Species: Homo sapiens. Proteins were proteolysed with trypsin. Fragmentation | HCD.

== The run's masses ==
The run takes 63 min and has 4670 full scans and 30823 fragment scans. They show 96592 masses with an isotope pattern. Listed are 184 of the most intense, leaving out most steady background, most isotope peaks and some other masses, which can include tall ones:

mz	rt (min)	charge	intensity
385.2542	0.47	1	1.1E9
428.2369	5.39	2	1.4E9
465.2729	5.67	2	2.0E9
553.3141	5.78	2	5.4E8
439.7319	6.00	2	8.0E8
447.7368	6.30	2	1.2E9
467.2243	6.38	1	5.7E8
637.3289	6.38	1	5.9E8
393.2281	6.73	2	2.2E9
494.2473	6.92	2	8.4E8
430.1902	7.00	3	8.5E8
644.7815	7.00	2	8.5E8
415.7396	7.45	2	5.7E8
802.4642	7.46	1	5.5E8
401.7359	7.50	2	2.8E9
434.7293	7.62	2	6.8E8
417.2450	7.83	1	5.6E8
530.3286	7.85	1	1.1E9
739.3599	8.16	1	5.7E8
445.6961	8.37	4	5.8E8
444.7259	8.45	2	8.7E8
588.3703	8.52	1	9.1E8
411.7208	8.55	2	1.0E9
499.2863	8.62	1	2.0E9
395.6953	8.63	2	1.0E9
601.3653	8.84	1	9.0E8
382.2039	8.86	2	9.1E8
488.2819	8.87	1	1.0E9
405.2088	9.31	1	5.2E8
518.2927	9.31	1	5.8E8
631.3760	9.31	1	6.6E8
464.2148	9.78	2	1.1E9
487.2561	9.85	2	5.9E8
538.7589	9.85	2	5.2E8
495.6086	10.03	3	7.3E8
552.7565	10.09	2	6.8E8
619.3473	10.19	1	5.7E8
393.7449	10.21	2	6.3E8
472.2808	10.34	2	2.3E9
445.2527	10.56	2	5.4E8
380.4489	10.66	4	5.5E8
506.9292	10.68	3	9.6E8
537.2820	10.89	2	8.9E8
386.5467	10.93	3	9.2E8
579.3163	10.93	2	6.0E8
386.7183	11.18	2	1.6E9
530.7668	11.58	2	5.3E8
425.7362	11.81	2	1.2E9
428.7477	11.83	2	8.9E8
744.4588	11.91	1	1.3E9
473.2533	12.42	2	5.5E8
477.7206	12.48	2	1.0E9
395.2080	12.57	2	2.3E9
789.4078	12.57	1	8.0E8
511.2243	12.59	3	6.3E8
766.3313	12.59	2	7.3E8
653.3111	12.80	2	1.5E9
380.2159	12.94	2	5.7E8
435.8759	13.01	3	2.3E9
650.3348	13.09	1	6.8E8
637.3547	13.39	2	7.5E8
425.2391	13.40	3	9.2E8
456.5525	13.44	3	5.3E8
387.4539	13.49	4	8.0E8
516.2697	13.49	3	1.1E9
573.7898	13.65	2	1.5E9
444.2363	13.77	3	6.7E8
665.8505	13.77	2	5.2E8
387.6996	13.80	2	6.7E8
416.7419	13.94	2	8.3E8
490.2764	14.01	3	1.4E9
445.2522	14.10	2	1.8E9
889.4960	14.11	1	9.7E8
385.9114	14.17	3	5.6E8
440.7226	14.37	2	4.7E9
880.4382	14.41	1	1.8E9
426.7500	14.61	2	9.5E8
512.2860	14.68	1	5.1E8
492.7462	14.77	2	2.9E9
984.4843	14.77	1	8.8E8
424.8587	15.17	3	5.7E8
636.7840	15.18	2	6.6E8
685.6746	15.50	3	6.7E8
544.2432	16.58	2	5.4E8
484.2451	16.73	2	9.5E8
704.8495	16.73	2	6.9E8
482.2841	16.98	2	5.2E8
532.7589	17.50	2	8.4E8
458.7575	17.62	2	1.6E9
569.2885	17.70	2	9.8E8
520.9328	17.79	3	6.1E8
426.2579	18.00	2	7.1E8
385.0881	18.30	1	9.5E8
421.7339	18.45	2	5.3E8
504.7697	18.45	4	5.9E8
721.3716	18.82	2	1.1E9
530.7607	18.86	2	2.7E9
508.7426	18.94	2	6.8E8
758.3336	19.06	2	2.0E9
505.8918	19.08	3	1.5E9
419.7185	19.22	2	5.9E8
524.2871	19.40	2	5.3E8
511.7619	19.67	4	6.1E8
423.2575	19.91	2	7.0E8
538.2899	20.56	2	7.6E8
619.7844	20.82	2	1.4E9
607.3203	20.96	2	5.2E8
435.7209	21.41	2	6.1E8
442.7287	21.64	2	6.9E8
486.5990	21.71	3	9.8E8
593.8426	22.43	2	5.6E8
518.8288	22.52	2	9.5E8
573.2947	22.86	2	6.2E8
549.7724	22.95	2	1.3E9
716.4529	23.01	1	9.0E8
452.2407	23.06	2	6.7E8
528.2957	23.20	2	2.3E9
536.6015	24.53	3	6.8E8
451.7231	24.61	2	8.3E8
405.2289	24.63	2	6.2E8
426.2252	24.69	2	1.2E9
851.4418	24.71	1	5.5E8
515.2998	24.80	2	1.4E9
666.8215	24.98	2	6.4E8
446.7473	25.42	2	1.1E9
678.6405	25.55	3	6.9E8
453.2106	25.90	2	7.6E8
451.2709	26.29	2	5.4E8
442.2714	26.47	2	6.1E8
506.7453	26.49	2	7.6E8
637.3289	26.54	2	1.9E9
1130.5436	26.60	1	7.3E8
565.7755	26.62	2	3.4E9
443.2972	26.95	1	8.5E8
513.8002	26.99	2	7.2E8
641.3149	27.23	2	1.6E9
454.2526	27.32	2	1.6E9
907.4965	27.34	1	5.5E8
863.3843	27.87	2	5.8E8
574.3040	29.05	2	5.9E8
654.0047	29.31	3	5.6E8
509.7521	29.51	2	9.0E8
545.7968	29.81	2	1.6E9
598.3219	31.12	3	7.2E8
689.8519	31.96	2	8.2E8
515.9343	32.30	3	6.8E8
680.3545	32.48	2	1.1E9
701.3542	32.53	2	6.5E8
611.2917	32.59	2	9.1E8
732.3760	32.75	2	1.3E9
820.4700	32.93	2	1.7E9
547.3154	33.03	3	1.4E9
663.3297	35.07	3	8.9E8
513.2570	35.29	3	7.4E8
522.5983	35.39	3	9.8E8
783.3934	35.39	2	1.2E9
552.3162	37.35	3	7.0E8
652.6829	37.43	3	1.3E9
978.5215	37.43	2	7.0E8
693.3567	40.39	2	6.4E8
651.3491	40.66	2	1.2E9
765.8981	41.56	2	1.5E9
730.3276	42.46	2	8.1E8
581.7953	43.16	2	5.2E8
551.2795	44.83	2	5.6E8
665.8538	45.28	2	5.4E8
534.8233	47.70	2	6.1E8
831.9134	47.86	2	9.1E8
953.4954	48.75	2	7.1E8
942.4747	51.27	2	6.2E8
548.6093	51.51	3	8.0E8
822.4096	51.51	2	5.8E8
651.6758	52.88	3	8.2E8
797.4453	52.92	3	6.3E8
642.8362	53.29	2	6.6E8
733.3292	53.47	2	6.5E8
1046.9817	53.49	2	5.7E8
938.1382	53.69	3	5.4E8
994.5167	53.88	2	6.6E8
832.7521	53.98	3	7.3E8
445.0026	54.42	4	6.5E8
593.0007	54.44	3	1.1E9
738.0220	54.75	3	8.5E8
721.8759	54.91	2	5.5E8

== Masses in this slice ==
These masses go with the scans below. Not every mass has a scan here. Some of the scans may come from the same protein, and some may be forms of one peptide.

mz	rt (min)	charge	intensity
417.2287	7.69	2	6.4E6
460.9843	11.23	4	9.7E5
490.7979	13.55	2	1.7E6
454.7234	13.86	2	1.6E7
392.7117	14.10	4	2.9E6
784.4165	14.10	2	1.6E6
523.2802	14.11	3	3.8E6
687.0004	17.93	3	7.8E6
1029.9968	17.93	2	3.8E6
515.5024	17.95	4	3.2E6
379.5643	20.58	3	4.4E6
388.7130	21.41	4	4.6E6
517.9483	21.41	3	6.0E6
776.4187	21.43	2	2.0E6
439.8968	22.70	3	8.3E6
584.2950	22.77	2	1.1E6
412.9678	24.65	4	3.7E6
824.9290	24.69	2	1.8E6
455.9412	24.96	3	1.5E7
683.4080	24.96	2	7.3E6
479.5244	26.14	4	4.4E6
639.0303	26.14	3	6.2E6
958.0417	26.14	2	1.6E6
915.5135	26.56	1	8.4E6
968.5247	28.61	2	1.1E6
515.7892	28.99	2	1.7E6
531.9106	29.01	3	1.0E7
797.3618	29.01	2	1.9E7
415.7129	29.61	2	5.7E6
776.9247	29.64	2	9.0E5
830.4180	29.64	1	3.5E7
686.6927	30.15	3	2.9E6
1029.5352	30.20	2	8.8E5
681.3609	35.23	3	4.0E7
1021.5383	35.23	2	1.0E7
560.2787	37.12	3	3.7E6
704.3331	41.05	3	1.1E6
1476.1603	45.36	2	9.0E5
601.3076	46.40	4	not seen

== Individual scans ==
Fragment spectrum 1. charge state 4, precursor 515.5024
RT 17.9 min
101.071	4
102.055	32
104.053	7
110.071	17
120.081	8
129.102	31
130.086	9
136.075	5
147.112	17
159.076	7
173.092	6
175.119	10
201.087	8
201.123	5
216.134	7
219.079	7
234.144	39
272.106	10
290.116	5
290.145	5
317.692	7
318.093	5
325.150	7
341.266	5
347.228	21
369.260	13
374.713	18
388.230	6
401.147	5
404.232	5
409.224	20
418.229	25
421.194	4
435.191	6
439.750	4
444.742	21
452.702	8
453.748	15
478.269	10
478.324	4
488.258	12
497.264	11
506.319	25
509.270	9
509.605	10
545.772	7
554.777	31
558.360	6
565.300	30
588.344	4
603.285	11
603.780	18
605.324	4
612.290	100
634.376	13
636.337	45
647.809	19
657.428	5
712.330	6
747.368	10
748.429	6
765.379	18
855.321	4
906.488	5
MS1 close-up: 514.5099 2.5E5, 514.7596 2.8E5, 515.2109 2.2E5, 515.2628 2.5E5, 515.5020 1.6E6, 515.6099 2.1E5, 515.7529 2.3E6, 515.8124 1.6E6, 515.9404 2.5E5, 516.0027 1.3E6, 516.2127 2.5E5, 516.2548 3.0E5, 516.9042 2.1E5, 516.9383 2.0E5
Matches:
1. RLVHQNSASDDAEASMISK - 99%
Protein: Cullin-1 (CUL1, Q13616)
Annotation: 147.112 (y1), 234.144 (y2), 347.228 (y3), 478.269 (y4), 565.300 (y5), 636.337 (y6), 765.379 (y7), 369.260 (b3), 506.319 (b4), 634.376 (b5), 317.692 (b5(2+)), 374.713 (b6(2+)), 418.229 (b7(2+)), 906.488 (b8), 453.748 (b8(2+)), 497.264 (b9(2+)), 554.777 (b10(2+)), 612.290 (b11(2+)), 647.809 (b12(2+)), 712.330 (b13(2+)), 129.102 (y1-H2O), 130.086 (y1-NH3), 216.134 (y2-H2O), 747.368 (y7-H2O), 409.224 (b7-H2O(2+)), 444.742 (b8-H2O(2+)), 488.258 (b9-H2O(2+)), 545.772 (b10-H2O(2+)), 603.285 (b11-H2O(2+)), 603.780 (b11-NH3(2+)), 341.266 (a3), 478.324 (a4), 159.076 (int. SA), 173.092 (int. AE-CO), 201.087 (int. AE), 201.123 (int. IS), 219.079 (int. SM), 272.106 (int. ASM-H2O), 290.116 (int. ASM), 318.093 (int. SDD), 101.071 (imm(Q)), 102.055 (imm(E)), 104.053 (imm(M)), 110.071 (imm(H))

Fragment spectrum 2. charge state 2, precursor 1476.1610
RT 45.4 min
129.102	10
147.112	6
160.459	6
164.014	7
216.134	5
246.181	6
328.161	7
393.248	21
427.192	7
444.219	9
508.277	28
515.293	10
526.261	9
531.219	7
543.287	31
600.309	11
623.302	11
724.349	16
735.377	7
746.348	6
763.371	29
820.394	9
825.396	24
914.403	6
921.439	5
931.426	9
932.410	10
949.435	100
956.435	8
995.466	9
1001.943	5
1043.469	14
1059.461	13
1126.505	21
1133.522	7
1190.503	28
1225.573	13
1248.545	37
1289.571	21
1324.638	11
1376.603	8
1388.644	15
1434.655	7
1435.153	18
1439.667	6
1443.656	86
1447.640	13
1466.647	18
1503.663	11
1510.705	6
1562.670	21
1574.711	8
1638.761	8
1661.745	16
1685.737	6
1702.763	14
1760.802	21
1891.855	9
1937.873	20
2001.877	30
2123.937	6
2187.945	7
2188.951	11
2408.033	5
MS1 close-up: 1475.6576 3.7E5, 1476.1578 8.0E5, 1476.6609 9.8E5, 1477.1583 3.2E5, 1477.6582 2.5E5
Matches:
1. SKGGNVGYGEPSDQADVVM(ox)SMTTDDFVK as its M+1 isotope - 65%
2. SKGGNVGYGEPSDQADVVMSM(ox)TTDDFVK as its M+1 isotope - 35%
Protein: Hydroxysteroid dehydrogenase-like protein 2 (HSDL2, Q6YN16)
Annotation (best match): 147.112 (y1), 246.181 (y2), 393.248 (y3), 508.277 (y4), 623.302 (y5), 724.349 (y6), 825.396 (y7), 956.435 (y8), 1043.469 (y9), 1190.503 (y10), 1289.571 (y11), 1388.644 (y12), 1503.663 (y13), 1574.711 (y14), 1702.763 (y15), 2001.877 (y18), 2187.945 (y20), 2408.033 (y22), 216.134 (b2), 444.219 (b5), 543.287 (b6), 600.309 (b7), 763.371 (b8), 820.394 (b9), 949.435 (b10), 1133.522 (b12), 1248.545 (b13), 1376.603 (b14), 1447.640 (b15), 1562.670 (b16), 1661.745 (b17), 1760.802 (b18), 129.102 (y1-H2O), 1126.505 (y10-CH4SO), 1225.573 (y11-CH4SO), 1324.638 (y12-CH4SO), 1439.667 (y13-CH4SO), 1510.705 (y14-CH4SO), 1638.761 (y15-CH4SO), 1685.737 (y15-NH3), 1937.873 (y18-CH4SO), 2123.937 (y20-CH4SO), 427.192 (b5-NH3), 526.261 (b6-NH3), 746.348 (b8-NH3), 931.426 (b10-H2O), 932.410 (b10-NH3), 515.293 (a6), 735.377 (a8), 921.439 (a10), 1443.656 (parent-CH4SO(2+)), 1466.647 (parent-H2O(2+)), 328.161 (int. GGNV), 2188.951 (y20 iso1)

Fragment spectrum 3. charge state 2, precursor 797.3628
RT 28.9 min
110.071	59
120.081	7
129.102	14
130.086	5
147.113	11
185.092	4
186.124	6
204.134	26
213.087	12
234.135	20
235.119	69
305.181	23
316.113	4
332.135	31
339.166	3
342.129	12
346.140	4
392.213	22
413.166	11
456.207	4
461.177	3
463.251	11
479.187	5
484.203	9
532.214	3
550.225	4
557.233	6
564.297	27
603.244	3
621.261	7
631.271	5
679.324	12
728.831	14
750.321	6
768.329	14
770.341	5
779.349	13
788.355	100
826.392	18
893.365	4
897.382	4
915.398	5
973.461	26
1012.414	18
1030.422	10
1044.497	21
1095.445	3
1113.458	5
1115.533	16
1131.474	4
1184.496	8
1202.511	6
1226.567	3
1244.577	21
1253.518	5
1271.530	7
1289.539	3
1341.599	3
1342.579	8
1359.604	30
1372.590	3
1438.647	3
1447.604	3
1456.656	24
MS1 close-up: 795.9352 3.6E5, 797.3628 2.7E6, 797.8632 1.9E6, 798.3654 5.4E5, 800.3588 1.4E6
Matches:
1. HPDEAAFFDTASTGK - 99%
Protein: Fibrinogen alpha chain (FGA, P02671)
Annotation: 147.113 (y1), 204.134 (y2), 305.181 (y3), 392.213 (y4), 463.251 (y5), 564.297 (y6), 679.324 (y7), 826.392 (y8), 973.461 (y9), 1044.497 (y10), 1115.533 (y11), 1244.577 (y12), 1359.604 (y13), 1456.656 (y14), 728.831 (y14(2+)), 235.119 (b2), 479.187 (b4), 550.225 (b5), 621.261 (b6), 768.329 (b7), 915.398 (b8), 1030.422 (b9), 1131.474 (b10), 1202.511 (b11), 1289.539 (b12), 1447.604 (b14), 129.102 (y1-H2O), 130.086 (y1-NH3), 186.124 (y2-H2O), 1226.567 (y12-H2O), 1341.599 (y13-H2O), 1342.579 (y13-NH3), 1438.647 (y14-H2O), 332.135 (b3-H2O), 461.177 (b4-H2O), 532.214 (b5-H2O), 750.321 (b7-H2O), 897.382 (b8-H2O), 1012.414 (b9-H2O), 1113.458 (b10-H2O), 557.233 (b10-H2O(2+)), 1184.496 (b11-H2O), 1271.530 (b12-H2O), 788.355 (parent-H2O(2+)), 185.092 (int. PD-CO), 213.087 (int. PD), 316.113 (int. DEA), 342.129 (int. PDE), 413.166 (int. PDEA), 484.203 (int. PDEAA), 631.271 (int. PDEAAF), 110.071 (imm(H)), 120.081 (imm(F))

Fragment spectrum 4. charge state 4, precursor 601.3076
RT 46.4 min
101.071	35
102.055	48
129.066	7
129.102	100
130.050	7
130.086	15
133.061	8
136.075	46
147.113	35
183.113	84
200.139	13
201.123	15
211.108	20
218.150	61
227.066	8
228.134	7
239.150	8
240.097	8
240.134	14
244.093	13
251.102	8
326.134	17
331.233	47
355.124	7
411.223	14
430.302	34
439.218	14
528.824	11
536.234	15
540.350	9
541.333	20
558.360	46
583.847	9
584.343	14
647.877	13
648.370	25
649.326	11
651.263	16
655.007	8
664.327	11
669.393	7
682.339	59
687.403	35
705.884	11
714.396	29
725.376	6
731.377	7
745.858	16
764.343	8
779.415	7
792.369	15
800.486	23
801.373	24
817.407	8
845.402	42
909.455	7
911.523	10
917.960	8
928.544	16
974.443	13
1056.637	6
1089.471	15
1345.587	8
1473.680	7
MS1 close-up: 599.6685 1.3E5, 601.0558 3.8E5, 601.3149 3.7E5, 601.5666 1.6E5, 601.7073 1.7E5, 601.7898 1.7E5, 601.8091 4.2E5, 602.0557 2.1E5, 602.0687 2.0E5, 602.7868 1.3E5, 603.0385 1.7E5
Matches: no confident match

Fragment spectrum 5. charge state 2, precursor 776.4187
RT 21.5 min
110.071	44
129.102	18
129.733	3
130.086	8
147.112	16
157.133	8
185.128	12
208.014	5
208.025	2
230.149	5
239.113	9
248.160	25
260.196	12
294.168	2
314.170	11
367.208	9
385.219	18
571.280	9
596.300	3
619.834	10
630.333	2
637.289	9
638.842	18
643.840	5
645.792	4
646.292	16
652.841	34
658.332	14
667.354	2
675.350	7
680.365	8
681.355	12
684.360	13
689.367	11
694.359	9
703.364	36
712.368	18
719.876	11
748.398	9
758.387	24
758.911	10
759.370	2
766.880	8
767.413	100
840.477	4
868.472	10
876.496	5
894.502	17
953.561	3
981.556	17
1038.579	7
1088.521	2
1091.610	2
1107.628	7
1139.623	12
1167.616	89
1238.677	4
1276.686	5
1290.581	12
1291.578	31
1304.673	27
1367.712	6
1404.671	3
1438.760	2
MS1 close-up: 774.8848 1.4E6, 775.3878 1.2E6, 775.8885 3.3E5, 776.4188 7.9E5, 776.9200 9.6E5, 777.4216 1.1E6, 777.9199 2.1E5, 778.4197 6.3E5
Matches:
1. IAEMGRPILGEHTK - 99%
Protein: Sodium/calcium exchanger 1 (SLC8A1, P32418)
Annotation: 147.112 (y1), 248.160 (y2), 385.219 (y3), 571.280 (y5), 684.360 (y6), 894.502 (y8), 1107.628 (y10), 619.834 (y11(2+)), 1367.712 (y12), 719.876 (y13(2+)), 185.128 (b2), 314.170 (b3), 658.332 (b6), 868.472 (b8), 981.556 (b9), 1038.579 (b10), 1167.616 (b11), 1304.673 (b12), 652.841 (b12(2+)), 703.364 (b13(2+)), 129.102 (y1-H2O), 130.086 (y1-NH3), 230.149 (y2-H2O), 367.208 (y3-H2O), 876.496 (y8-H2O), 675.350 (y12-H2O(2+)), 643.840 (b12-H2O(2+)), 694.359 (b13-H2O(2+)), 157.133 (a2), 630.333 (a6), 840.477 (a8), 953.561 (a9), 1139.623 (a11), 1276.686 (a12), 767.413 (parent-H2O(2+)), 239.113 (int. HT), 110.071 (imm(H))

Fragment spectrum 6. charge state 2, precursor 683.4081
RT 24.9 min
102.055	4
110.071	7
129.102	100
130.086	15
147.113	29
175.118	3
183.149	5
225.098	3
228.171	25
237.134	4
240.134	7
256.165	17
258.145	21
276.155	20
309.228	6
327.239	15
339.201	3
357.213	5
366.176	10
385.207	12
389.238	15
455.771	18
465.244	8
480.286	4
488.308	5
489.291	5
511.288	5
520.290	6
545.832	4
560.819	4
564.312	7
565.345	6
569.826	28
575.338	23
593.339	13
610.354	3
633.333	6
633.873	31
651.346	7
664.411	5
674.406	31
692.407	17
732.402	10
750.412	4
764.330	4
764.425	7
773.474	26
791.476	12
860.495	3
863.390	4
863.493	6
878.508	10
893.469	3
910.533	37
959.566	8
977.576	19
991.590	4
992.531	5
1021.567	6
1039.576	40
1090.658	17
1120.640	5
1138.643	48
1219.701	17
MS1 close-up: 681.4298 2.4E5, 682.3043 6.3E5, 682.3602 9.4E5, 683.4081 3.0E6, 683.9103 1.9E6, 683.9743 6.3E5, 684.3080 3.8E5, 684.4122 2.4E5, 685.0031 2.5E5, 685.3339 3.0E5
Matches:
1. VKVEHVVSVLEK - 99%
Protein: UDP-glucose:glycoprotein glucosyltransferase 1 (UGGT1, Q9NYU2)
Annotation: 147.113 (y1), 276.155 (y2), 389.238 (y3), 488.308 (y4), 575.338 (y5), 674.406 (y6), 773.474 (y7), 910.533 (y8), 455.771 (y8(2+)), 1039.576 (y9), 520.290 (y9(2+)), 1138.643 (y10), 569.826 (y10(2+)), 633.873 (y11(2+)), 228.171 (b2), 327.239 (b3), 593.339 (b5), 692.407 (b6), 791.476 (b7), 878.508 (b8), 977.576 (b9), 489.291 (b9(2+)), 1090.658 (b10), 545.832 (b10(2+)), 1219.701 (b11), 610.354 (b11(2+)), 129.102 (y1-H2O), 130.086 (y1-NH3), 258.145 (y2-H2O), 1021.567 (y9-H2O), 511.288 (y9-H2O(2+)), 1120.640 (y10-H2O), 560.819 (y10-H2O(2+)), 309.228 (b3-H2O), 860.495 (b8-H2O), 959.566 (b9-H2O), 480.286 (b9-H2O(2+)), 565.345 (a5), 664.411 (a6), 237.134 (int. HV), 339.201 (int. KVE-H2O), 357.213 (int. KVE), 366.176 (int. VEH), 465.244 (int. VEHV), 102.055 (imm(E)), 110.071 (imm(H))

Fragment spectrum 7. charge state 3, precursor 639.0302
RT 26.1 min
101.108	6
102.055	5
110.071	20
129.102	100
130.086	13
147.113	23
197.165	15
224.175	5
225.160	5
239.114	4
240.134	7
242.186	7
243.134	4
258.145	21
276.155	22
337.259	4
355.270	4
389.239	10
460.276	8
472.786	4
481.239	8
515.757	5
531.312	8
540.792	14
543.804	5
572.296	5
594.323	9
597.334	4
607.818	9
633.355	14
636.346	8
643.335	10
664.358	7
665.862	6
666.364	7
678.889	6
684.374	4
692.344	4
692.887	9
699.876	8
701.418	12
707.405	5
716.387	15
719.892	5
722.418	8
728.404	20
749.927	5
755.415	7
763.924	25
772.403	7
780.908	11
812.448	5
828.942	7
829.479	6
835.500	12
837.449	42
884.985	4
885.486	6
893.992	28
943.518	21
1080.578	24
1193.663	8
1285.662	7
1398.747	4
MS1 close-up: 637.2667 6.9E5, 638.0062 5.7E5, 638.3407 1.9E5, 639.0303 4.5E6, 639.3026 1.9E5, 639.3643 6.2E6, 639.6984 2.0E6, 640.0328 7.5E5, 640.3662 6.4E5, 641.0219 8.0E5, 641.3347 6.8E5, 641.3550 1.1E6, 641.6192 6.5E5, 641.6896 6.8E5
Matches:
1. KLLETHIHNQGLAAIEK - 99%
Protein: Cullin-1 (CUL1, Q13616)
Annotation: 147.113 (y1), 276.155 (y2), 389.239 (y3), 460.276 (y4), 531.312 (y5), 701.418 (y7), 829.479 (y8), 943.518 (y9), 1080.578 (y10), 540.792 (y10(2+)), 1193.663 (y11), 597.334 (y11(2+)), 665.862 (y12(2+)), 716.387 (y13(2+)), 780.908 (y14(2+)), 837.449 (y15(2+)), 893.992 (y16(2+)), 242.186 (b2), 355.270 (b3), 722.418 (b6), 835.500 (b7), 543.804 (b9(2+)), 636.346 (b11(2+)), 692.887 (b12(2+)), 728.404 (b13(2+)), 763.924 (b14(2+)), 884.985 (b16(2+)), 129.102 (y1-H2O), 130.086 (y1-NH3), 258.145 (y2-H2O), 812.448 (y8-NH3), 828.942 (y15-NH3(2+)), 885.486 (y16-NH3(2+)), 224.175 (b2-H2O), 225.160 (b2-NH3), 337.259 (b3-H2O), 684.374 (b12-NH3(2+)), 719.892 (b13-NH3(2+)), 755.415 (b14-NH3(2+)), 101.108 (a1), 633.355 (parent-NH3(3+)), 239.114 (int. TH), 243.134 (int. LE), 481.239 (int. LETH), 102.055 (imm(E)), 110.071 (imm(H)), 666.364 (y12(2+) iso1)

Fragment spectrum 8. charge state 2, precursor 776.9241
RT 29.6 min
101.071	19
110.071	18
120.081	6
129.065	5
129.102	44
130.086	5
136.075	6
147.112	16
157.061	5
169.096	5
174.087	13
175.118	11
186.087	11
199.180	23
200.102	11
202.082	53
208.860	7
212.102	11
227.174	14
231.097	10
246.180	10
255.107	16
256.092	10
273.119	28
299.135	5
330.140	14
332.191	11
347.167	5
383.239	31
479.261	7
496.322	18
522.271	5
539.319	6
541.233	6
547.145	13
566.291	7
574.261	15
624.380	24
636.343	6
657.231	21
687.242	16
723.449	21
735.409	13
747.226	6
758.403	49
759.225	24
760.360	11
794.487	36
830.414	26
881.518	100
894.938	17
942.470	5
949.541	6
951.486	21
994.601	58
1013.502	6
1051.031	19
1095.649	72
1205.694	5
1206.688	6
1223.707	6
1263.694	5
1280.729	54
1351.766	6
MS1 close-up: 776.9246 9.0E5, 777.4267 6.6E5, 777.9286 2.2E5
Matches:
1. NSAGQTLSAVQLHVK - 99%
Protein: Obscurin-like protein 1 (OBSL1, O75147)
Annotation: 147.112 (y1), 246.180 (y2), 383.239 (y3), 496.322 (y4), 624.380 (y5), 723.449 (y6), 794.487 (y7), 881.518 (y8), 994.601 (y9), 1095.649 (y10), 1223.707 (y11), 1280.729 (y12), 1351.766 (y13), 202.082 (b2), 273.119 (b3), 330.140 (b4), 129.102 (y1-H2O), 130.086 (y1-NH3), 539.319 (y10-H2O(2+)), 1205.694 (y11-H2O), 1206.688 (y11-NH3), 1263.694 (y12-NH3), 255.107 (b3-H2O), 256.092 (b3-NH3), 541.233 (b6-H2O), 174.087 (a2), 129.065 (int. AG), 186.087 (int. GQ), 101.071 (imm(Q)), 110.071 (imm(H))

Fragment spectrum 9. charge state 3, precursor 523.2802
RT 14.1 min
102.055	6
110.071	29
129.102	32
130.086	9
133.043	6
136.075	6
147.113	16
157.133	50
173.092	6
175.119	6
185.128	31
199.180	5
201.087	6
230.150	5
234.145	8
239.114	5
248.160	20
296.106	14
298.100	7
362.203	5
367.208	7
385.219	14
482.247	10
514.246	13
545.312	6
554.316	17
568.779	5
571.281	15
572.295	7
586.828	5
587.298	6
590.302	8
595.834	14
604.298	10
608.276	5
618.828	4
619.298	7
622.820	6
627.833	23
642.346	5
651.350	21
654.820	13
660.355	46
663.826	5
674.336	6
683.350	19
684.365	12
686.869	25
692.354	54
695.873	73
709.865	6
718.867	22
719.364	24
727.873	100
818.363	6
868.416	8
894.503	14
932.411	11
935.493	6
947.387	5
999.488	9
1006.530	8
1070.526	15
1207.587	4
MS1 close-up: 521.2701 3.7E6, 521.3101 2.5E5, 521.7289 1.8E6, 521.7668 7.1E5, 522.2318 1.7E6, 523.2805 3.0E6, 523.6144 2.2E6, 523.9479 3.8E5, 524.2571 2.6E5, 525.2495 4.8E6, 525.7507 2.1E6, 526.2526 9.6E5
Relative to scan 5, this peptide measures about 16.00 Da heavier. Recurring here: scan 5's b2, y1, y2, y3, y5, y6 and y8. Moved by the same mass, divided by the ion's charge: that scan's y11(2+) to 627.833, y13(2+) to 727.873.
Matches:
1. IAEM(ox)GRPILGEHTK - 99%
Protein: Sodium/calcium exchanger 1 (SLC8A1, P32418)
Annotation: 147.113 (y1), 248.160 (y2), 385.219 (y3), 571.281 (y5), 684.365 (y6), 894.503 (y8), 554.316 (y10(2+)), 627.833 (y11(2+)), 692.354 (y12(2+)), 727.873 (y13(2+)), 185.128 (b2), 129.102 (y1-H2O), 130.086 (y1-NH3), 230.150 (y2-H2O), 367.208 (y3-H2O), 545.312 (y10-H2O(2+)), 595.834 (y11-CH4SO(2+)), 618.828 (y11-H2O(2+)), 660.355 (y12-CH4SO(2+)), 683.350 (y12-H2O(2+)), 695.873 (y13-CH4SO(2+)), 718.867 (y13-H2O(2+)), 719.364 (y13-NH3(2+)), 157.133 (a2), 173.092 (int. AE-CO), 201.087 (int. AE), 239.114 (int. HT), 102.055 (imm(E)), 110.071 (imm(H))

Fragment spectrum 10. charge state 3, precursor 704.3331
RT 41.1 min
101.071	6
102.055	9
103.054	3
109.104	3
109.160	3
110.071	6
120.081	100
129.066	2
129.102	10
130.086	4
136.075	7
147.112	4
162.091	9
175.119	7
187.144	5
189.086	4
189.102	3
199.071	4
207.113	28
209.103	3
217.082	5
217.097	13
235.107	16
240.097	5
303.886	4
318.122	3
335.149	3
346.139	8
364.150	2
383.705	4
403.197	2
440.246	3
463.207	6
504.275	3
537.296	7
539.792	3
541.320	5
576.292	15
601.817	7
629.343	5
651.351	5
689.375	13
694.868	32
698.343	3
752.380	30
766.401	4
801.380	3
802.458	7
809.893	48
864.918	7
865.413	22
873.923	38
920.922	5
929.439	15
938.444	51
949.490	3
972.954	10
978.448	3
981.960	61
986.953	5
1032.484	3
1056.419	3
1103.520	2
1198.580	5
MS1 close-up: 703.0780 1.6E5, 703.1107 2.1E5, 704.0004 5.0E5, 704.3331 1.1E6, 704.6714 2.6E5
Matches:
1. FSEQDDSVERDIILQC(cam)R as its M+1 isotope - 99%
Protein: LIM domain only protein 7 (LMO7, Q8WWI1)
Annotation: 175.119 (y1), 335.149 (y2), 463.207 (y3), 576.292 (y4), 689.375 (y5), 802.458 (y6), 537.296 (y8(2+)), 601.817 (y9(2+)), 651.351 (y10(2+)), 694.868 (y11(2+)), 752.380 (y12(2+)), 809.893 (y13(2+)), 873.923 (y14(2+)), 938.444 (y15(2+)), 981.960 (y16(2+)), 235.107 (b2), 364.150 (b3), 318.122 (y2-NH3), 801.380 (y13-NH3(2+)), 864.918 (y14-H2O(2+)), 865.413 (y14-NH3(2+)), 929.439 (y15-H2O(2+)), 972.954 (y16-H2O(2+)), 217.097 (b2-H2O), 346.139 (b3-H2O), 207.113 (a2), 189.086 (int. SE-CO), 199.071 (int. SE-H2O), 217.082 (int. SE), 101.071 (imm(Q)), 102.055 (imm(E)), 120.081 (imm(F))

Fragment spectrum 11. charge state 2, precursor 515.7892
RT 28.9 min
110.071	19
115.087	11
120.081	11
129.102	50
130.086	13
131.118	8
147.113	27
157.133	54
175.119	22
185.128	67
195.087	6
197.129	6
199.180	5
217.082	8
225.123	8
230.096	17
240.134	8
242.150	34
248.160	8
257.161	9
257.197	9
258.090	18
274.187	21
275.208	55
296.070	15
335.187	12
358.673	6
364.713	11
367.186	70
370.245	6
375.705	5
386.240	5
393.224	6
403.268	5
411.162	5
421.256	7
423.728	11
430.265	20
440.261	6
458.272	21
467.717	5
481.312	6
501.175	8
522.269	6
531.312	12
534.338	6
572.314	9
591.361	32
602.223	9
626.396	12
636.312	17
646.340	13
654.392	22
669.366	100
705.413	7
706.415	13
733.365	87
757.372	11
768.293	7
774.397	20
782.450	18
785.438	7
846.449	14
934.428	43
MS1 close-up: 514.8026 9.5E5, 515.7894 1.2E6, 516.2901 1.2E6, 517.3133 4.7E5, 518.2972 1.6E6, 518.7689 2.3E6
Matches:
1. ALLPNM(ox)ISR - 99%
Protein: Dehydrogenase/reductase SDR family member 7C (DHRS7C, A6NNS2)
Annotation: 175.119 (y1), 522.269 (y4), 636.312 (y5), 733.365 (y6), 367.186 (y6(2+)), 846.449 (y7), 423.728 (y7(2+)), 185.128 (b2), 458.272 (y4-CH4SO), 572.314 (y5-CH4SO), 669.366 (y6-CH4SO), 335.187 (y6-CH4SO(2+)), 358.673 (y6-NH3(2+)), 782.450 (y7-CH4SO), 157.133 (a2)

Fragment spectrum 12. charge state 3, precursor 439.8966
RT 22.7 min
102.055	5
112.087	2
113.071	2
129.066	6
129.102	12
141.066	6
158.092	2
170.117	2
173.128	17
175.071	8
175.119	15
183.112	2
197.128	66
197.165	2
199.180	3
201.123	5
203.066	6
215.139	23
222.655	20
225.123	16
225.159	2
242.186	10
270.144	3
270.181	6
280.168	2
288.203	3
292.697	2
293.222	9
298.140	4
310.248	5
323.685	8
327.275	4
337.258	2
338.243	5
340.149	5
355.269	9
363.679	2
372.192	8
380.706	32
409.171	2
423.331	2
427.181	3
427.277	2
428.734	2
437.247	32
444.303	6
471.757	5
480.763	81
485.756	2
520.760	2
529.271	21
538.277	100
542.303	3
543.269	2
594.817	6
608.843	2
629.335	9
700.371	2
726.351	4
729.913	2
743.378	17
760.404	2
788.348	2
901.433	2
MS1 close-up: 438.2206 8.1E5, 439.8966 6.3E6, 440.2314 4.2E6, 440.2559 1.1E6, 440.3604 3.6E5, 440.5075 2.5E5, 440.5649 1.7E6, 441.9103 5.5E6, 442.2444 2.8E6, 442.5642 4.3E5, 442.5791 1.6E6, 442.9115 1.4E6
Matches:
1. ELDSLNSDRLR - 99%
Protein: D-beta-hydroxybutyrate dehydrogenase, mitochondrial (BDH1, Q02338)
Annotation: 175.119 (y1), 288.203 (y2), 444.303 (y3), 222.655 (y3(2+)), 280.168 (y4(2+)), 323.685 (y5(2+)), 760.404 (y6), 380.706 (y6(2+)), 437.247 (y7(2+)), 480.763 (y8(2+)), 538.277 (y9(2+)), 594.817 (y10(2+)), 158.092 (y1-NH3), 427.277 (y3-NH3), 542.303 (y4-NH3), 629.335 (y5-NH3), 743.378 (y6-NH3), 372.192 (y6-NH3(2+)), 428.734 (y7-NH3(2+)), 471.757 (y8-H2O(2+)), 529.271 (y9-H2O(2+)), 225.123 (b2-H2O), 340.149 (b3-H2O), 427.181 (b4-H2O), 102.055 (a1), 215.139 (a2), 173.128 (int. SL-CO), 175.071 (int. DS-CO), 183.112 (int. SL-H2O), 201.123 (int. SL), 203.066 (int. DS), 112.087 (imm(R-NH3))

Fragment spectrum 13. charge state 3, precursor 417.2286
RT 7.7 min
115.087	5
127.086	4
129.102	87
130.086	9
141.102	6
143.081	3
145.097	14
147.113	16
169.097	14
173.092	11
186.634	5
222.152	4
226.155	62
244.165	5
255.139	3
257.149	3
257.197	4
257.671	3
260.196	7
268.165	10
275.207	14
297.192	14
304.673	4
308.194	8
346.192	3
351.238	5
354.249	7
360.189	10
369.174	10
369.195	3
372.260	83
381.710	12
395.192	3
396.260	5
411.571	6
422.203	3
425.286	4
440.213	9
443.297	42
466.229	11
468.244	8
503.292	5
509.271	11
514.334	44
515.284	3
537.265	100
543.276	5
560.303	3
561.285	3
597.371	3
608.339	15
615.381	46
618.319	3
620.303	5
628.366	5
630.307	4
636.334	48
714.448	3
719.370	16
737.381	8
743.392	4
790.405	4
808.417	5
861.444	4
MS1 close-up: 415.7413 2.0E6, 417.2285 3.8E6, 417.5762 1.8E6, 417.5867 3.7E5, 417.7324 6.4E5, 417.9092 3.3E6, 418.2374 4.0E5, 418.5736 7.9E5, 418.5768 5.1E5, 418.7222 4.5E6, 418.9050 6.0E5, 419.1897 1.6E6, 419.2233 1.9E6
Matches: unassigned

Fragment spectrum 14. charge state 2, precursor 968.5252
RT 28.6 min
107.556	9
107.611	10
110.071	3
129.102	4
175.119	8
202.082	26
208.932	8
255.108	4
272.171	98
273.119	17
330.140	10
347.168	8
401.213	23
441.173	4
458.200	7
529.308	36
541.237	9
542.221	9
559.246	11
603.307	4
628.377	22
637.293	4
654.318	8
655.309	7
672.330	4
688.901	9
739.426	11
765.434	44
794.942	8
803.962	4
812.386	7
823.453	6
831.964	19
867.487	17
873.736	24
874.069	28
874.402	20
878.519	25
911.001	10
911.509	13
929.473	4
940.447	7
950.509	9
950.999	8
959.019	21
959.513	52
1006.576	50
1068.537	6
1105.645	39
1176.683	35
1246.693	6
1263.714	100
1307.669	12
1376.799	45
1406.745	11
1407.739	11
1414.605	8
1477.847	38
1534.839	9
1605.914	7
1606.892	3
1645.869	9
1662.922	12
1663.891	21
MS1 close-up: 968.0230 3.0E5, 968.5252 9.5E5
Matches:
1. NSAGQTLSAVQLHVKEPR as its M+1 isotope - 99%
Protein: Obscurin-like protein 1 (OBSL1, O75147)
Annotation: 175.119 (y1), 272.171 (y2), 401.213 (y3), 529.308 (y4), 628.377 (y5), 765.434 (y6), 878.519 (y7), 1006.576 (y8), 1105.645 (y9), 1176.683 (y10), 1263.714 (y11), 1376.799 (y12), 688.901 (y12(2+)), 1477.847 (y13), 739.426 (y13(2+)), 1605.914 (y14), 1662.922 (y15), 831.964 (y15(2+)), 867.487 (y16(2+)), 911.001 (y17(2+)), 202.082 (b2), 273.119 (b3), 330.140 (b4), 458.200 (b5), 559.246 (b6), 672.330 (b7), 929.473 (b10), 1307.669 (b13), 1406.745 (b14), 1534.839 (b15), 1246.693 (y11-NH3), 794.942 (y14-NH3(2+)), 823.453 (y15-NH3(2+)), 255.108 (b3-H2O), 441.173 (b5-NH3), 541.237 (b6-H2O), 542.221 (b6-NH3), 654.318 (b7-H2O), 655.309 (b7-NH3), 812.386 (b9-H2O), 1645.869 (b16-H2O), 959.019 (parent-H2O(2+)), 959.513 (parent-NH3(2+)), 110.071 (imm(H)), 911.509 (y17(2+) iso1), 1407.739 (b14 iso1)

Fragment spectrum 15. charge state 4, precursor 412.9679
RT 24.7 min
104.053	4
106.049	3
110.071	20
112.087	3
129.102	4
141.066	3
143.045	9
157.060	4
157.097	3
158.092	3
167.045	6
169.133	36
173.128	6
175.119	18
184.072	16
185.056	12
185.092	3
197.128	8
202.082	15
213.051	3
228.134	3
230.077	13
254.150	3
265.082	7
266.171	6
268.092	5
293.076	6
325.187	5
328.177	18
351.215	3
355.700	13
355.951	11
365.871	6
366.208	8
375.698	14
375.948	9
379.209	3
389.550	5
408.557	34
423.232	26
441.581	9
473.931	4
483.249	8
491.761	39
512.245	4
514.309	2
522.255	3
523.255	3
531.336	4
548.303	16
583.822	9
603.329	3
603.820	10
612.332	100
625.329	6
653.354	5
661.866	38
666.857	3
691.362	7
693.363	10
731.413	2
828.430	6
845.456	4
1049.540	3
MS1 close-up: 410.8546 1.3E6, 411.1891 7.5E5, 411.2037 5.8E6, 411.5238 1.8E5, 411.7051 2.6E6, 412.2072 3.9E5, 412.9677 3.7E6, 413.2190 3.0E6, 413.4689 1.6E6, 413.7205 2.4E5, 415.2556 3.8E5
Matches:
1. NDPVGAIHNAESLRR - 99%
Protein: Mitochondrial chaperone BCS1 (BCS1L, Q9Y276)
Annotation: 175.119 (y1), 531.336 (y4), 266.171 (y4(2+)), 731.413 (y6), 366.208 (y6(2+)), 845.456 (y7), 423.232 (y7(2+)), 491.761 (y8(2+)), 328.177 (y8(3+)), 548.303 (y9(2+)), 365.871 (y9(3+)), 583.822 (y10(2+)), 389.550 (y10(3+)), 612.332 (y11(2+)), 408.557 (y11(3+)), 661.866 (y12(2+)), 441.581 (y12(3+)), 473.931 (y13(3+)), 355.700 (y13(4+)), 230.077 (b2), 158.092 (y1-NH3), 514.309 (y4-NH3), 828.430 (y7-NH3), 483.249 (y8-NH3(2+)), 603.329 (y11-H2O(2+)), 603.820 (y11-NH3(2+)), 653.354 (y12-NH3(2+)), 213.051 (b2-NH3), 202.082 (a2), 129.102 (int. VG-CO), 157.097 (int. VG), 169.133 (int. PV-CO), 197.128 (int. PV), 228.134 (int. VGA), 254.150 (int. PVG), 325.187 (int. PVGA), 379.209 (int. GAIH), 110.071 (imm(H)), 112.087 (imm(R-NH3)), 355.951 (y13(4+) iso1)

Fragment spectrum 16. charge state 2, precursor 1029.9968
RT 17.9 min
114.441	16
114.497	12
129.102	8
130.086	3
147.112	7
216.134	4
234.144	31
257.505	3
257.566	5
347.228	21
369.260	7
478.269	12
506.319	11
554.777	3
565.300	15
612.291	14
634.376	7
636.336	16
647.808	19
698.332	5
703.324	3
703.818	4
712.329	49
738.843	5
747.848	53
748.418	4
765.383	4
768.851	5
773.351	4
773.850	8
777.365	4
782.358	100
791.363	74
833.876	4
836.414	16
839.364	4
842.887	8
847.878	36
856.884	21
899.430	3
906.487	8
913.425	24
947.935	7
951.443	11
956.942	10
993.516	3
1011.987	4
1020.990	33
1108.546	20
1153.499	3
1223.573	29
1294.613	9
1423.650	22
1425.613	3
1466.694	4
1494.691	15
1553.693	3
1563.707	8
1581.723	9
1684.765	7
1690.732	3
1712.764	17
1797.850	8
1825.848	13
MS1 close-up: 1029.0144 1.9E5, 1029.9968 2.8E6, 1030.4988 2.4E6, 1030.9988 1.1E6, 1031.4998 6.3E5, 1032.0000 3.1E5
The same neutral mass as scan 1, in a different charge state and at about the same time. Shared peaks include that scan's b13(2+), y1, y2, y3, y4, y5, y6 and y7.
Matches:
1. RLVHQNSASDDAEASMISK - 99%
Protein: Cullin-1 (CUL1, Q13616)
Annotation: 147.112 (y1), 234.144 (y2), 347.228 (y3), 478.269 (y4), 565.300 (y5), 636.336 (y6), 765.383 (y7), 836.414 (y8), 951.443 (y9), 1153.499 (y11), 1425.613 (y14), 1690.732 (y16), 369.260 (b3), 506.319 (b4), 634.376 (b5), 748.418 (b6), 906.487 (b8), 993.516 (b9), 1108.546 (b10), 554.777 (b10(2+)), 1223.573 (b11), 612.291 (b11(2+)), 1294.613 (b12), 647.808 (b12(2+)), 1423.650 (b13), 712.329 (b13(2+)), 1494.691 (b14), 747.848 (b14(2+)), 1581.723 (b15), 791.363 (b15(2+)), 1712.764 (b16), 856.884 (b16(2+)), 1825.848 (b17), 913.425 (b17(2+)), 956.942 (b18(2+)), 129.102 (y1-H2O), 130.086 (y1-NH3), 216.134 (y2-H2O), 703.324 (b13-H2O(2+)), 703.818 (b13-NH3(2+)), 738.843 (b14-H2O(2+)), 1563.707 (b15-H2O), 782.358 (b15-H2O(2+)), 847.878 (b16-H2O(2+)), 947.935 (b18-H2O(2+)), 1466.694 (a14), 1684.765 (a16), 1797.850 (a17), 1020.990 (parent-H2O(2+))

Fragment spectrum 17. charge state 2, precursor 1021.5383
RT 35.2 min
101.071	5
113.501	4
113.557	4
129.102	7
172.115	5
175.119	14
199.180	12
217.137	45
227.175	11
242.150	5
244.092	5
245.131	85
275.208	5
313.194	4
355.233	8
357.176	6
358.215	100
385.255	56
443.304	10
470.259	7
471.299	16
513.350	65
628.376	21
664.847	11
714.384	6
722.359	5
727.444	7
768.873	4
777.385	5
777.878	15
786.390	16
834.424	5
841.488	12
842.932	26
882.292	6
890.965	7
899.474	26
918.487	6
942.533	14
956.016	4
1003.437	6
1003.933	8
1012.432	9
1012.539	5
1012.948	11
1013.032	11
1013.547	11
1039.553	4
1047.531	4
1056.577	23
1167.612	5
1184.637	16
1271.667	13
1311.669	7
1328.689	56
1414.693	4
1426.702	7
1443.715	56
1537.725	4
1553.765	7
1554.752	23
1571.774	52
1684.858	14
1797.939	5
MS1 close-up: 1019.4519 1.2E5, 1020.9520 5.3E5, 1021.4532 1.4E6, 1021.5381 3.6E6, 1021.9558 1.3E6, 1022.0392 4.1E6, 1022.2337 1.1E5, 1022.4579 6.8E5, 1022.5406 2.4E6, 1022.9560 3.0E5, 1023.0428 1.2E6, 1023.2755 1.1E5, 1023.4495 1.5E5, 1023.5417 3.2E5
Matches:
1. MILIQDGSQNTNVDKPLR - 99%
Protein: Far upstream element-binding protein 2 (KHSRP, Q92945)
Annotation: 175.119 (y1), 385.255 (y3), 513.350 (y4), 628.376 (y5), 727.444 (y6), 841.488 (y7), 942.533 (y8), 1056.577 (y9), 1184.637 (y10), 1271.667 (y11), 1328.689 (y12), 664.847 (y12(2+)), 1443.715 (y13), 722.359 (y13(2+)), 1571.774 (y14), 786.390 (y14(2+)), 1684.858 (y15), 842.932 (y15(2+)), 1797.939 (y16), 899.474 (y16(2+)), 956.016 (y17(2+)), 245.131 (b2), 358.215 (b3), 471.299 (b4), 714.384 (b6), 1414.693 (b13), 1039.553 (y9-NH3), 1167.612 (y10-NH3), 1311.669 (y12-NH3), 1553.765 (y14-H2O), 1554.752 (y14-NH3), 777.385 (y14-H2O(2+)), 777.878 (y14-NH3(2+)), 834.424 (y15-NH3(2+)), 890.965 (y16-NH3(2+)), 217.137 (a2), 443.304 (a4), 1012.539 (parent-H2O(2+)), 1013.032 (parent-NH3(2+)), 199.180 (int. IL-CO), 227.175 (int. IL), 242.150 (int. IQ), 244.092 (int. QD), 355.233 (int. LIQ), 357.176 (int. IQD), 470.259 (int. LIQD), 101.071 (imm(Q))

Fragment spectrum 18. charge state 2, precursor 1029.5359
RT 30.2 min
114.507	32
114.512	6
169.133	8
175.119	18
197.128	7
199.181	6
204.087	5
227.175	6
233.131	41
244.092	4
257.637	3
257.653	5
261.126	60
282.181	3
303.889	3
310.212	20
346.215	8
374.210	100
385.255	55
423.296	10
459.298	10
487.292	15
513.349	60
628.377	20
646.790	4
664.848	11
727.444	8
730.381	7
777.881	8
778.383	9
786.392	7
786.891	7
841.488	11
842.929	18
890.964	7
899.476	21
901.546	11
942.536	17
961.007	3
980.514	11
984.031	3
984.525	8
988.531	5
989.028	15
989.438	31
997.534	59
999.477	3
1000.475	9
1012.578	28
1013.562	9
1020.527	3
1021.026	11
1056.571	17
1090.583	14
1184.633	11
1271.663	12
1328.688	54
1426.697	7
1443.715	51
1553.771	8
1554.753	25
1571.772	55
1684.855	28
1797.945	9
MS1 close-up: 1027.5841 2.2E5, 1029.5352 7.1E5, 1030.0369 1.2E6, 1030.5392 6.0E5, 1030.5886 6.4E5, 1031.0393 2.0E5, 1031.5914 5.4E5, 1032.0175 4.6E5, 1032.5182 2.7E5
Compared with scan 17, this peptide measures about 16.00 Da heavier. The peaks in common include scan 17's y12(2+), y13, y14, y14(2+), y15, y15(2+), y16 and y16(2+). Moved by the same mass: that scan's b2 to 261.126, b3 to 374.210, b4 to 487.292, b6 to 730.381.
Matches:
1. M(ox)ILIQDGSQNTNVDKPLR - 99%
Protein: Far upstream element-binding protein 2 (KHSRP, Q92945)
Annotation: 175.119 (y1), 385.255 (y3), 513.349 (y4), 628.377 (y5), 727.444 (y6), 841.488 (y7), 942.536 (y8), 1056.571 (y9), 1184.633 (y10), 1271.663 (y11), 1328.688 (y12), 664.848 (y12(2+)), 1443.715 (y13), 1571.772 (y14), 786.392 (y14(2+)), 1684.855 (y15), 842.929 (y15(2+)), 1797.945 (y16), 899.476 (y16(2+)), 261.126 (b2), 374.210 (b3), 487.292 (b4), 730.381 (b6), 1426.697 (y13-NH3), 1553.771 (y14-H2O), 1554.753 (y14-NH3), 777.881 (y14-NH3(2+)), 890.964 (y16-NH3(2+)), 197.128 (b2-CH4SO), 310.212 (b3-CH4SO), 423.296 (b4-CH4SO), 233.131 (a2), 346.215 (a3), 459.298 (a4), 997.534 (parent-CH4SO(2+)), 1020.527 (parent-H2O(2+)), 1021.026 (parent-NH3(2+)), 199.181 (int. IL-CO), 227.175 (int. IL), 244.092 (int. QD), 778.383 (y14-NH3(2+) iso1), 786.891 (y14(2+) iso1)

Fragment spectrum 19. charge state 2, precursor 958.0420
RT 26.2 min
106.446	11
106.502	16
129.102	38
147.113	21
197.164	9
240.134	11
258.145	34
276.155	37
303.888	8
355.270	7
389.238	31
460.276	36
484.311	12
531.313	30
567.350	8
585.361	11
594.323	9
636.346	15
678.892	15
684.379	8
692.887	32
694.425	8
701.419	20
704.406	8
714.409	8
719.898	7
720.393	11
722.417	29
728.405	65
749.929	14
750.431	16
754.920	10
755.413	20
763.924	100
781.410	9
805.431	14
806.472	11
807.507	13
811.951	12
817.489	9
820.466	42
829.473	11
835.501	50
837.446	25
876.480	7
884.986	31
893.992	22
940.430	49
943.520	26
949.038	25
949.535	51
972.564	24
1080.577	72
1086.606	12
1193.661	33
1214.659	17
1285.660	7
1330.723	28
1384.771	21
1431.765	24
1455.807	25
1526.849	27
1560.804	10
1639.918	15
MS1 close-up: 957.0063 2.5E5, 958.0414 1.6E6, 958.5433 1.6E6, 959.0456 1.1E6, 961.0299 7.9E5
Same neutral mass as scan 7, in a different charge state and at about the same time. Shared peaks include that scan's y5, y7, y8, y9, y10, y11, y15(2+) and y16(2+).
Matches:
1. KLLETHIHNQGLAAIEK - 99%
Protein: Cullin-1 (CUL1, Q13616)
Annotation: 147.113 (y1), 276.155 (y2), 389.238 (y3), 460.276 (y4), 531.313 (y5), 701.419 (y7), 829.473 (y8), 943.520 (y9), 1080.577 (y10), 1193.661 (y11), 1330.723 (y12), 1431.765 (y13), 1560.804 (y14), 837.446 (y15(2+)), 893.992 (y16(2+)), 355.270 (b3), 484.311 (b4), 585.361 (b5), 722.417 (b6), 835.501 (b7), 972.564 (b8), 1086.606 (b9), 1214.659 (b10), 636.346 (b11(2+)), 1384.771 (b12), 692.887 (b12(2+)), 1455.807 (b13), 728.405 (b13(2+)), 1526.849 (b14), 763.924 (b14(2+)), 1639.918 (b15), 820.466 (b15(2+)), 884.986 (b16(2+)), 129.102 (y1-H2O), 258.145 (y2-H2O), 567.350 (b5-H2O), 704.406 (b6-H2O), 817.489 (b7-H2O), 719.898 (b13-NH3(2+)), 754.920 (b14-H2O(2+)), 755.413 (b14-NH3(2+)), 811.951 (b15-NH3(2+)), 876.480 (b16-NH3(2+)), 694.425 (a6), 807.507 (a7), 949.038 (parent-H2O(2+)), 949.535 (parent-NH3(2+)), 720.393 (b13-NH3(2+) iso1)

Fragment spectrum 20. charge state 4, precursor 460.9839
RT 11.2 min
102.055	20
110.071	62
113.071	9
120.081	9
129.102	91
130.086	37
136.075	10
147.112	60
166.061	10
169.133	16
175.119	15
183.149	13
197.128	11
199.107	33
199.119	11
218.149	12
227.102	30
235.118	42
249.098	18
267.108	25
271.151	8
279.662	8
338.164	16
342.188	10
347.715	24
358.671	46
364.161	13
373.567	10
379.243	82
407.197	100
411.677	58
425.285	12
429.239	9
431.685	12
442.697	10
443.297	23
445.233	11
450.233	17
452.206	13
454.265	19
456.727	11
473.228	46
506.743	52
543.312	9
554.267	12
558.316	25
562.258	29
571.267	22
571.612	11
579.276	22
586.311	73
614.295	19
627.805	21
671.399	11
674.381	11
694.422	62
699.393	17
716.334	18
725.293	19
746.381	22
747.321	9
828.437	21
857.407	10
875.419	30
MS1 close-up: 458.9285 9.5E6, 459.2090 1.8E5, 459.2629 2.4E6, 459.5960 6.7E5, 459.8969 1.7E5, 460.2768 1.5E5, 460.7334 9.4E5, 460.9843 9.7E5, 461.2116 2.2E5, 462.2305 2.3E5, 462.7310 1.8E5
Matches:
1. QRGMIIEHEGDRPSSK as its M+1 isotope - 99%
Protein: Sodium/calcium exchanger 1 (SLC8A1, P32418)
Annotation: 147.112 (y1), 746.381 (y7), 875.419 (y8), 506.743 (y9(2+)), 338.164 (y9(3+)), 571.267 (y10(2+)), 627.805 (y11(2+)), 342.188 (b3), 473.228 (b4), 586.311 (b5), 699.393 (b6), 828.437 (b7), 129.102 (y1-H2O), 130.086 (y1-NH3), 857.407 (y8-H2O), 562.258 (y10-H2O(2+)), 445.233 (a4), 558.316 (a5), 671.399 (a6), 102.055 (imm(E)), 110.071 (imm(H))

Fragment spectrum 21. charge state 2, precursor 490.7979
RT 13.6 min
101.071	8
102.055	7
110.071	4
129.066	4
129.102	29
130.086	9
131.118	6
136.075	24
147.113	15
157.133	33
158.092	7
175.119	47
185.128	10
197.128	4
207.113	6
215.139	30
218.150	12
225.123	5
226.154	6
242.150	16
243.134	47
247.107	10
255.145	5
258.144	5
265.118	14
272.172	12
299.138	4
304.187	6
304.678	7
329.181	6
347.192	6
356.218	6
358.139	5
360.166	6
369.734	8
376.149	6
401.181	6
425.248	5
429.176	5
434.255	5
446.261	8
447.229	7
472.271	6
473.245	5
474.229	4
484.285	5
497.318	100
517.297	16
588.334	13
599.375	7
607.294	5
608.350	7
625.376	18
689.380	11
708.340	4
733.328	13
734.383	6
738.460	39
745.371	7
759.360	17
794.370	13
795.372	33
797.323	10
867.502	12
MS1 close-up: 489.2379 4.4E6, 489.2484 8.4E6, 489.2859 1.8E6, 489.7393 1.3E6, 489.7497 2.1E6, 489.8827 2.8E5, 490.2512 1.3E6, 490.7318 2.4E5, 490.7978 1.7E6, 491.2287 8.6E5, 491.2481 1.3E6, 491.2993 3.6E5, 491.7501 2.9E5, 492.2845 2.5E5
Matches:
1. LQ(deam)LQPKPR - 99%
Protein: Hydroxysteroid dehydrogenase-like protein 2 (HSDL2, Q6YN16)
Annotation: 175.119 (y1), 272.172 (y2), 497.318 (y4), 625.376 (y5), 738.460 (y6), 369.734 (y6(2+)), 867.502 (y7), 434.255 (y7(2+)), 243.134 (b2), 356.218 (b3), 158.092 (y1-NH3), 255.145 (y2-NH3), 608.350 (y5-NH3), 304.678 (y5-NH3(2+)), 225.123 (b2-H2O), 215.139 (a2), 226.154 (int. PK), 242.150 (int. LQ), 101.071 (imm(Q))

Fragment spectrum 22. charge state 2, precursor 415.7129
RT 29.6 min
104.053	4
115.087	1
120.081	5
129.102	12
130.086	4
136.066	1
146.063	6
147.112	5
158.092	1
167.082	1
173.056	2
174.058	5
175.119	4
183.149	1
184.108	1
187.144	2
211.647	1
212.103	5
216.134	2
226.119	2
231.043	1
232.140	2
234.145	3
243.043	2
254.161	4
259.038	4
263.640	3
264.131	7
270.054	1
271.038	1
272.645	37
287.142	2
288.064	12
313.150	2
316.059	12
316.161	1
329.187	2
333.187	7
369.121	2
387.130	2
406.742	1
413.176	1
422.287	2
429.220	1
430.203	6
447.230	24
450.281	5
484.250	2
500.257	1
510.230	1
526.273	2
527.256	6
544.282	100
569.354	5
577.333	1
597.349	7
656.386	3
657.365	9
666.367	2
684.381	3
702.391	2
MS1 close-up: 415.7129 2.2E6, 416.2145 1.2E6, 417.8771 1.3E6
Matches:
1. (ac)-MLPNTGR - 99%
Protein: Hydroxysteroid dehydrogenase-like protein 2 (HSDL2, Q6YN16)
Annotation: 175.119 (y1), 232.140 (y2), 333.187 (y3), 447.230 (y4), 544.282 (y5), 272.645 (y5(2+)), 657.365 (y6), 329.187 (y6(2+)), 174.058 (b1), 287.142 (b2), 158.092 (y1-NH3), 316.161 (y3-NH3), 429.220 (y4-H2O), 430.203 (y4-NH3), 526.273 (y5-H2O), 527.256 (y5-NH3), 263.640 (y5-H2O(2+)), 264.131 (y5-NH3(2+)), 146.063 (a1), 184.108 (int. PN-CO), 212.103 (int. PN), 313.150 (int. PNT), 104.053 (imm(M))

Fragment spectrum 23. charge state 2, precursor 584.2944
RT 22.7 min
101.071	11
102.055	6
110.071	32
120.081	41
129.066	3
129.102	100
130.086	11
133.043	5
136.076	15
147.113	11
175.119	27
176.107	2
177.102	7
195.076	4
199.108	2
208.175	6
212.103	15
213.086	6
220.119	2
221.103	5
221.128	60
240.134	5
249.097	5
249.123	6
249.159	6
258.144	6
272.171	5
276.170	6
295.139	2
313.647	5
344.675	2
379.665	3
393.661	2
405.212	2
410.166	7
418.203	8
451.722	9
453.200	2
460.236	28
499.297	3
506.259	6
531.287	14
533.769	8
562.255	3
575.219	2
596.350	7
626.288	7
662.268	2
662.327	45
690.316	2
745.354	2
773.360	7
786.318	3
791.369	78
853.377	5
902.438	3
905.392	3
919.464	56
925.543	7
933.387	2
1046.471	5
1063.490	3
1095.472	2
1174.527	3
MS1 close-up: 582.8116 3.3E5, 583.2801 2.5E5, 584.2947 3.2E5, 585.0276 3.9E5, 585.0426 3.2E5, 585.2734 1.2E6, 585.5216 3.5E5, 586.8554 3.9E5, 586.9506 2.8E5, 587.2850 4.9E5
Matches:
1. TFKEMLQDR - 99%
Protein: LIM domain only protein 7 (LMO7, Q8WWI1)
Annotation: 175.119 (y1), 418.203 (y3), 531.287 (y4), 662.327 (y5), 791.369 (y6), 919.464 (y7), 460.236 (y7(2+)), 533.769 (y8(2+)), 249.123 (b2), 506.259 (b4), 773.360 (y6-H2O), 902.438 (y7-NH3), 451.722 (y7-NH3(2+)), 221.128 (a2), 240.134 (int. KE-H2O), 258.144 (int. KE), 276.170 (int. FK), 405.212 (int. FKE), 101.071 (imm(Q)), 102.055 (imm(E)), 120.081 (imm(F))

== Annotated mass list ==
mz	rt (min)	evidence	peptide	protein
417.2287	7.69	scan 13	not assigned	-
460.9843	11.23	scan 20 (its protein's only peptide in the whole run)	QRGMIIEHEGDRPSSK as its M+1 isotope	SLC8A1 (rests on one peptide)
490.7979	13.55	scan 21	LQ(deam)LQPKPR	HSDL2
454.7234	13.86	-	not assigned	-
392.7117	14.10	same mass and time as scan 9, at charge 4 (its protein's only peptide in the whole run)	IAEM(ox)GRPILGEHTK	SLC8A1 (rests on one peptide)
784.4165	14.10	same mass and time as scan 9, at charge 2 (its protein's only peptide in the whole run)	IAEM(ox)GRPILGEHTK	SLC8A1 (rests on one peptide)
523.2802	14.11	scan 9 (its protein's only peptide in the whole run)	IAEM(ox)GRPILGEHTK	SLC8A1 (rests on one peptide)
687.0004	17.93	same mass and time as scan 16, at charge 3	RLVHQNSASDDAEASMISK	CUL1
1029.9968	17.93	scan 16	RLVHQNSASDDAEASMISK	CUL1
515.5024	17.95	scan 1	RLVHQNSASDDAEASMISK	CUL1
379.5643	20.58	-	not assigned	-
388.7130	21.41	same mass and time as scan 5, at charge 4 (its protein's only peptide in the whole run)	IAEMGRPILGEHTK	SLC8A1 (rests on one peptide)
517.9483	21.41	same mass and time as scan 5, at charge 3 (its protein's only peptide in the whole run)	IAEMGRPILGEHTK	SLC8A1 (rests on one peptide)
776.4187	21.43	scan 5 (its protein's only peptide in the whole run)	IAEMGRPILGEHTK	SLC8A1 (rests on one peptide)
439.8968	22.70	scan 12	ELDSLNSDRLR	BDH1
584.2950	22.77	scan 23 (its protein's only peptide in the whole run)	TFKEMLQDR	LMO7 (rests on one peptide)
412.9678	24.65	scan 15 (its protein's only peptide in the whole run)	NDPVGAIHNAESLRR	BCS1L (rests on one peptide)
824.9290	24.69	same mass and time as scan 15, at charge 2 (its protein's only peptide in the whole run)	NDPVGAIHNAESLRR	BCS1L (rests on one peptide)
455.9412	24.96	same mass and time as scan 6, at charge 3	VKVEHVVSVLEK	UGGT1
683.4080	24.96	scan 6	VKVEHVVSVLEK	UGGT1
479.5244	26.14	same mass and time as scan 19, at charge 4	KLLETHIHNQGLAAIEK	CUL1
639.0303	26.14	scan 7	KLLETHIHNQGLAAIEK	CUL1
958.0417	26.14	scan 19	KLLETHIHNQGLAAIEK	CUL1
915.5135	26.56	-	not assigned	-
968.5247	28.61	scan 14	NSAGQTLSAVQLHVKEPR as its M+1 isotope	OBSL1
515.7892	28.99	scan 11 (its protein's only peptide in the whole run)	ALLPNM(ox)ISR	DHRS7C (rests on one peptide)
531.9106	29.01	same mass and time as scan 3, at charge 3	HPDEAAFFDTASTGK	FGA
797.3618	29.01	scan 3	HPDEAAFFDTASTGK	FGA
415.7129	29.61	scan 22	(ac)-MLPNTGR	HSDL2
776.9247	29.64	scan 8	NSAGQTLSAVQLHVK	OBSL1
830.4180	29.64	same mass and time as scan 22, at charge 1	(ac)-MLPNTGR	HSDL2
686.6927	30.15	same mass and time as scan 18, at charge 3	M(ox)ILIQDGSQNTNVDKPLR	KHSRP
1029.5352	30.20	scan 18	M(ox)ILIQDGSQNTNVDKPLR	KHSRP
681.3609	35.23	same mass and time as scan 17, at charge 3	MILIQDGSQNTNVDKPLR	KHSRP
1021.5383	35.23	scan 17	MILIQDGSQNTNVDKPLR	KHSRP
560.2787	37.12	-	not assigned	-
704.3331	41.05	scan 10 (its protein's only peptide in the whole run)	FSEQDDSVERDIILQC(cam)R as its M+1 isotope	LMO7 (rests on one peptide)
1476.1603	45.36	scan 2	SKGGNVGYGEPSDQADVVM(ox)SMTTDDFVK as its M+1 isotope (site uncertain)	HSDL2
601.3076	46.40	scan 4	not assigned	-

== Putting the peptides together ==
- Scans 1, 7, 16 and 19: 2 peptides of Cullin-1 (CUL1, Q13616). These scans cover residues 338-354 and 473-491 of its 776 residues.
- Scans 2, 21 and 22: 3 peptides of Hydroxysteroid dehydrogenase-like protein 2 (HSDL2, Q6YN16). These scans cover residues 1-7, 299-306 and 351-378 of its 418 residues.
- Scans 5, 9 and 20: 2 peptides of Sodium/calcium exchanger 1 (SLC8A1, P32418). These scans cover residues 271-286 and 698-711 of its 973 residues.
- Scans 8 and 14: 2 peptides of Obscurin-like protein 1 (OBSL1, O75147). These scans cover residues 323-340 of its 1896 residues.
- Scans 10 and 23: 2 peptides of LIM domain only protein 7 (LMO7, Q8WWI1). These scans cover residues 539-555 and 780-788 of its 1683 residues.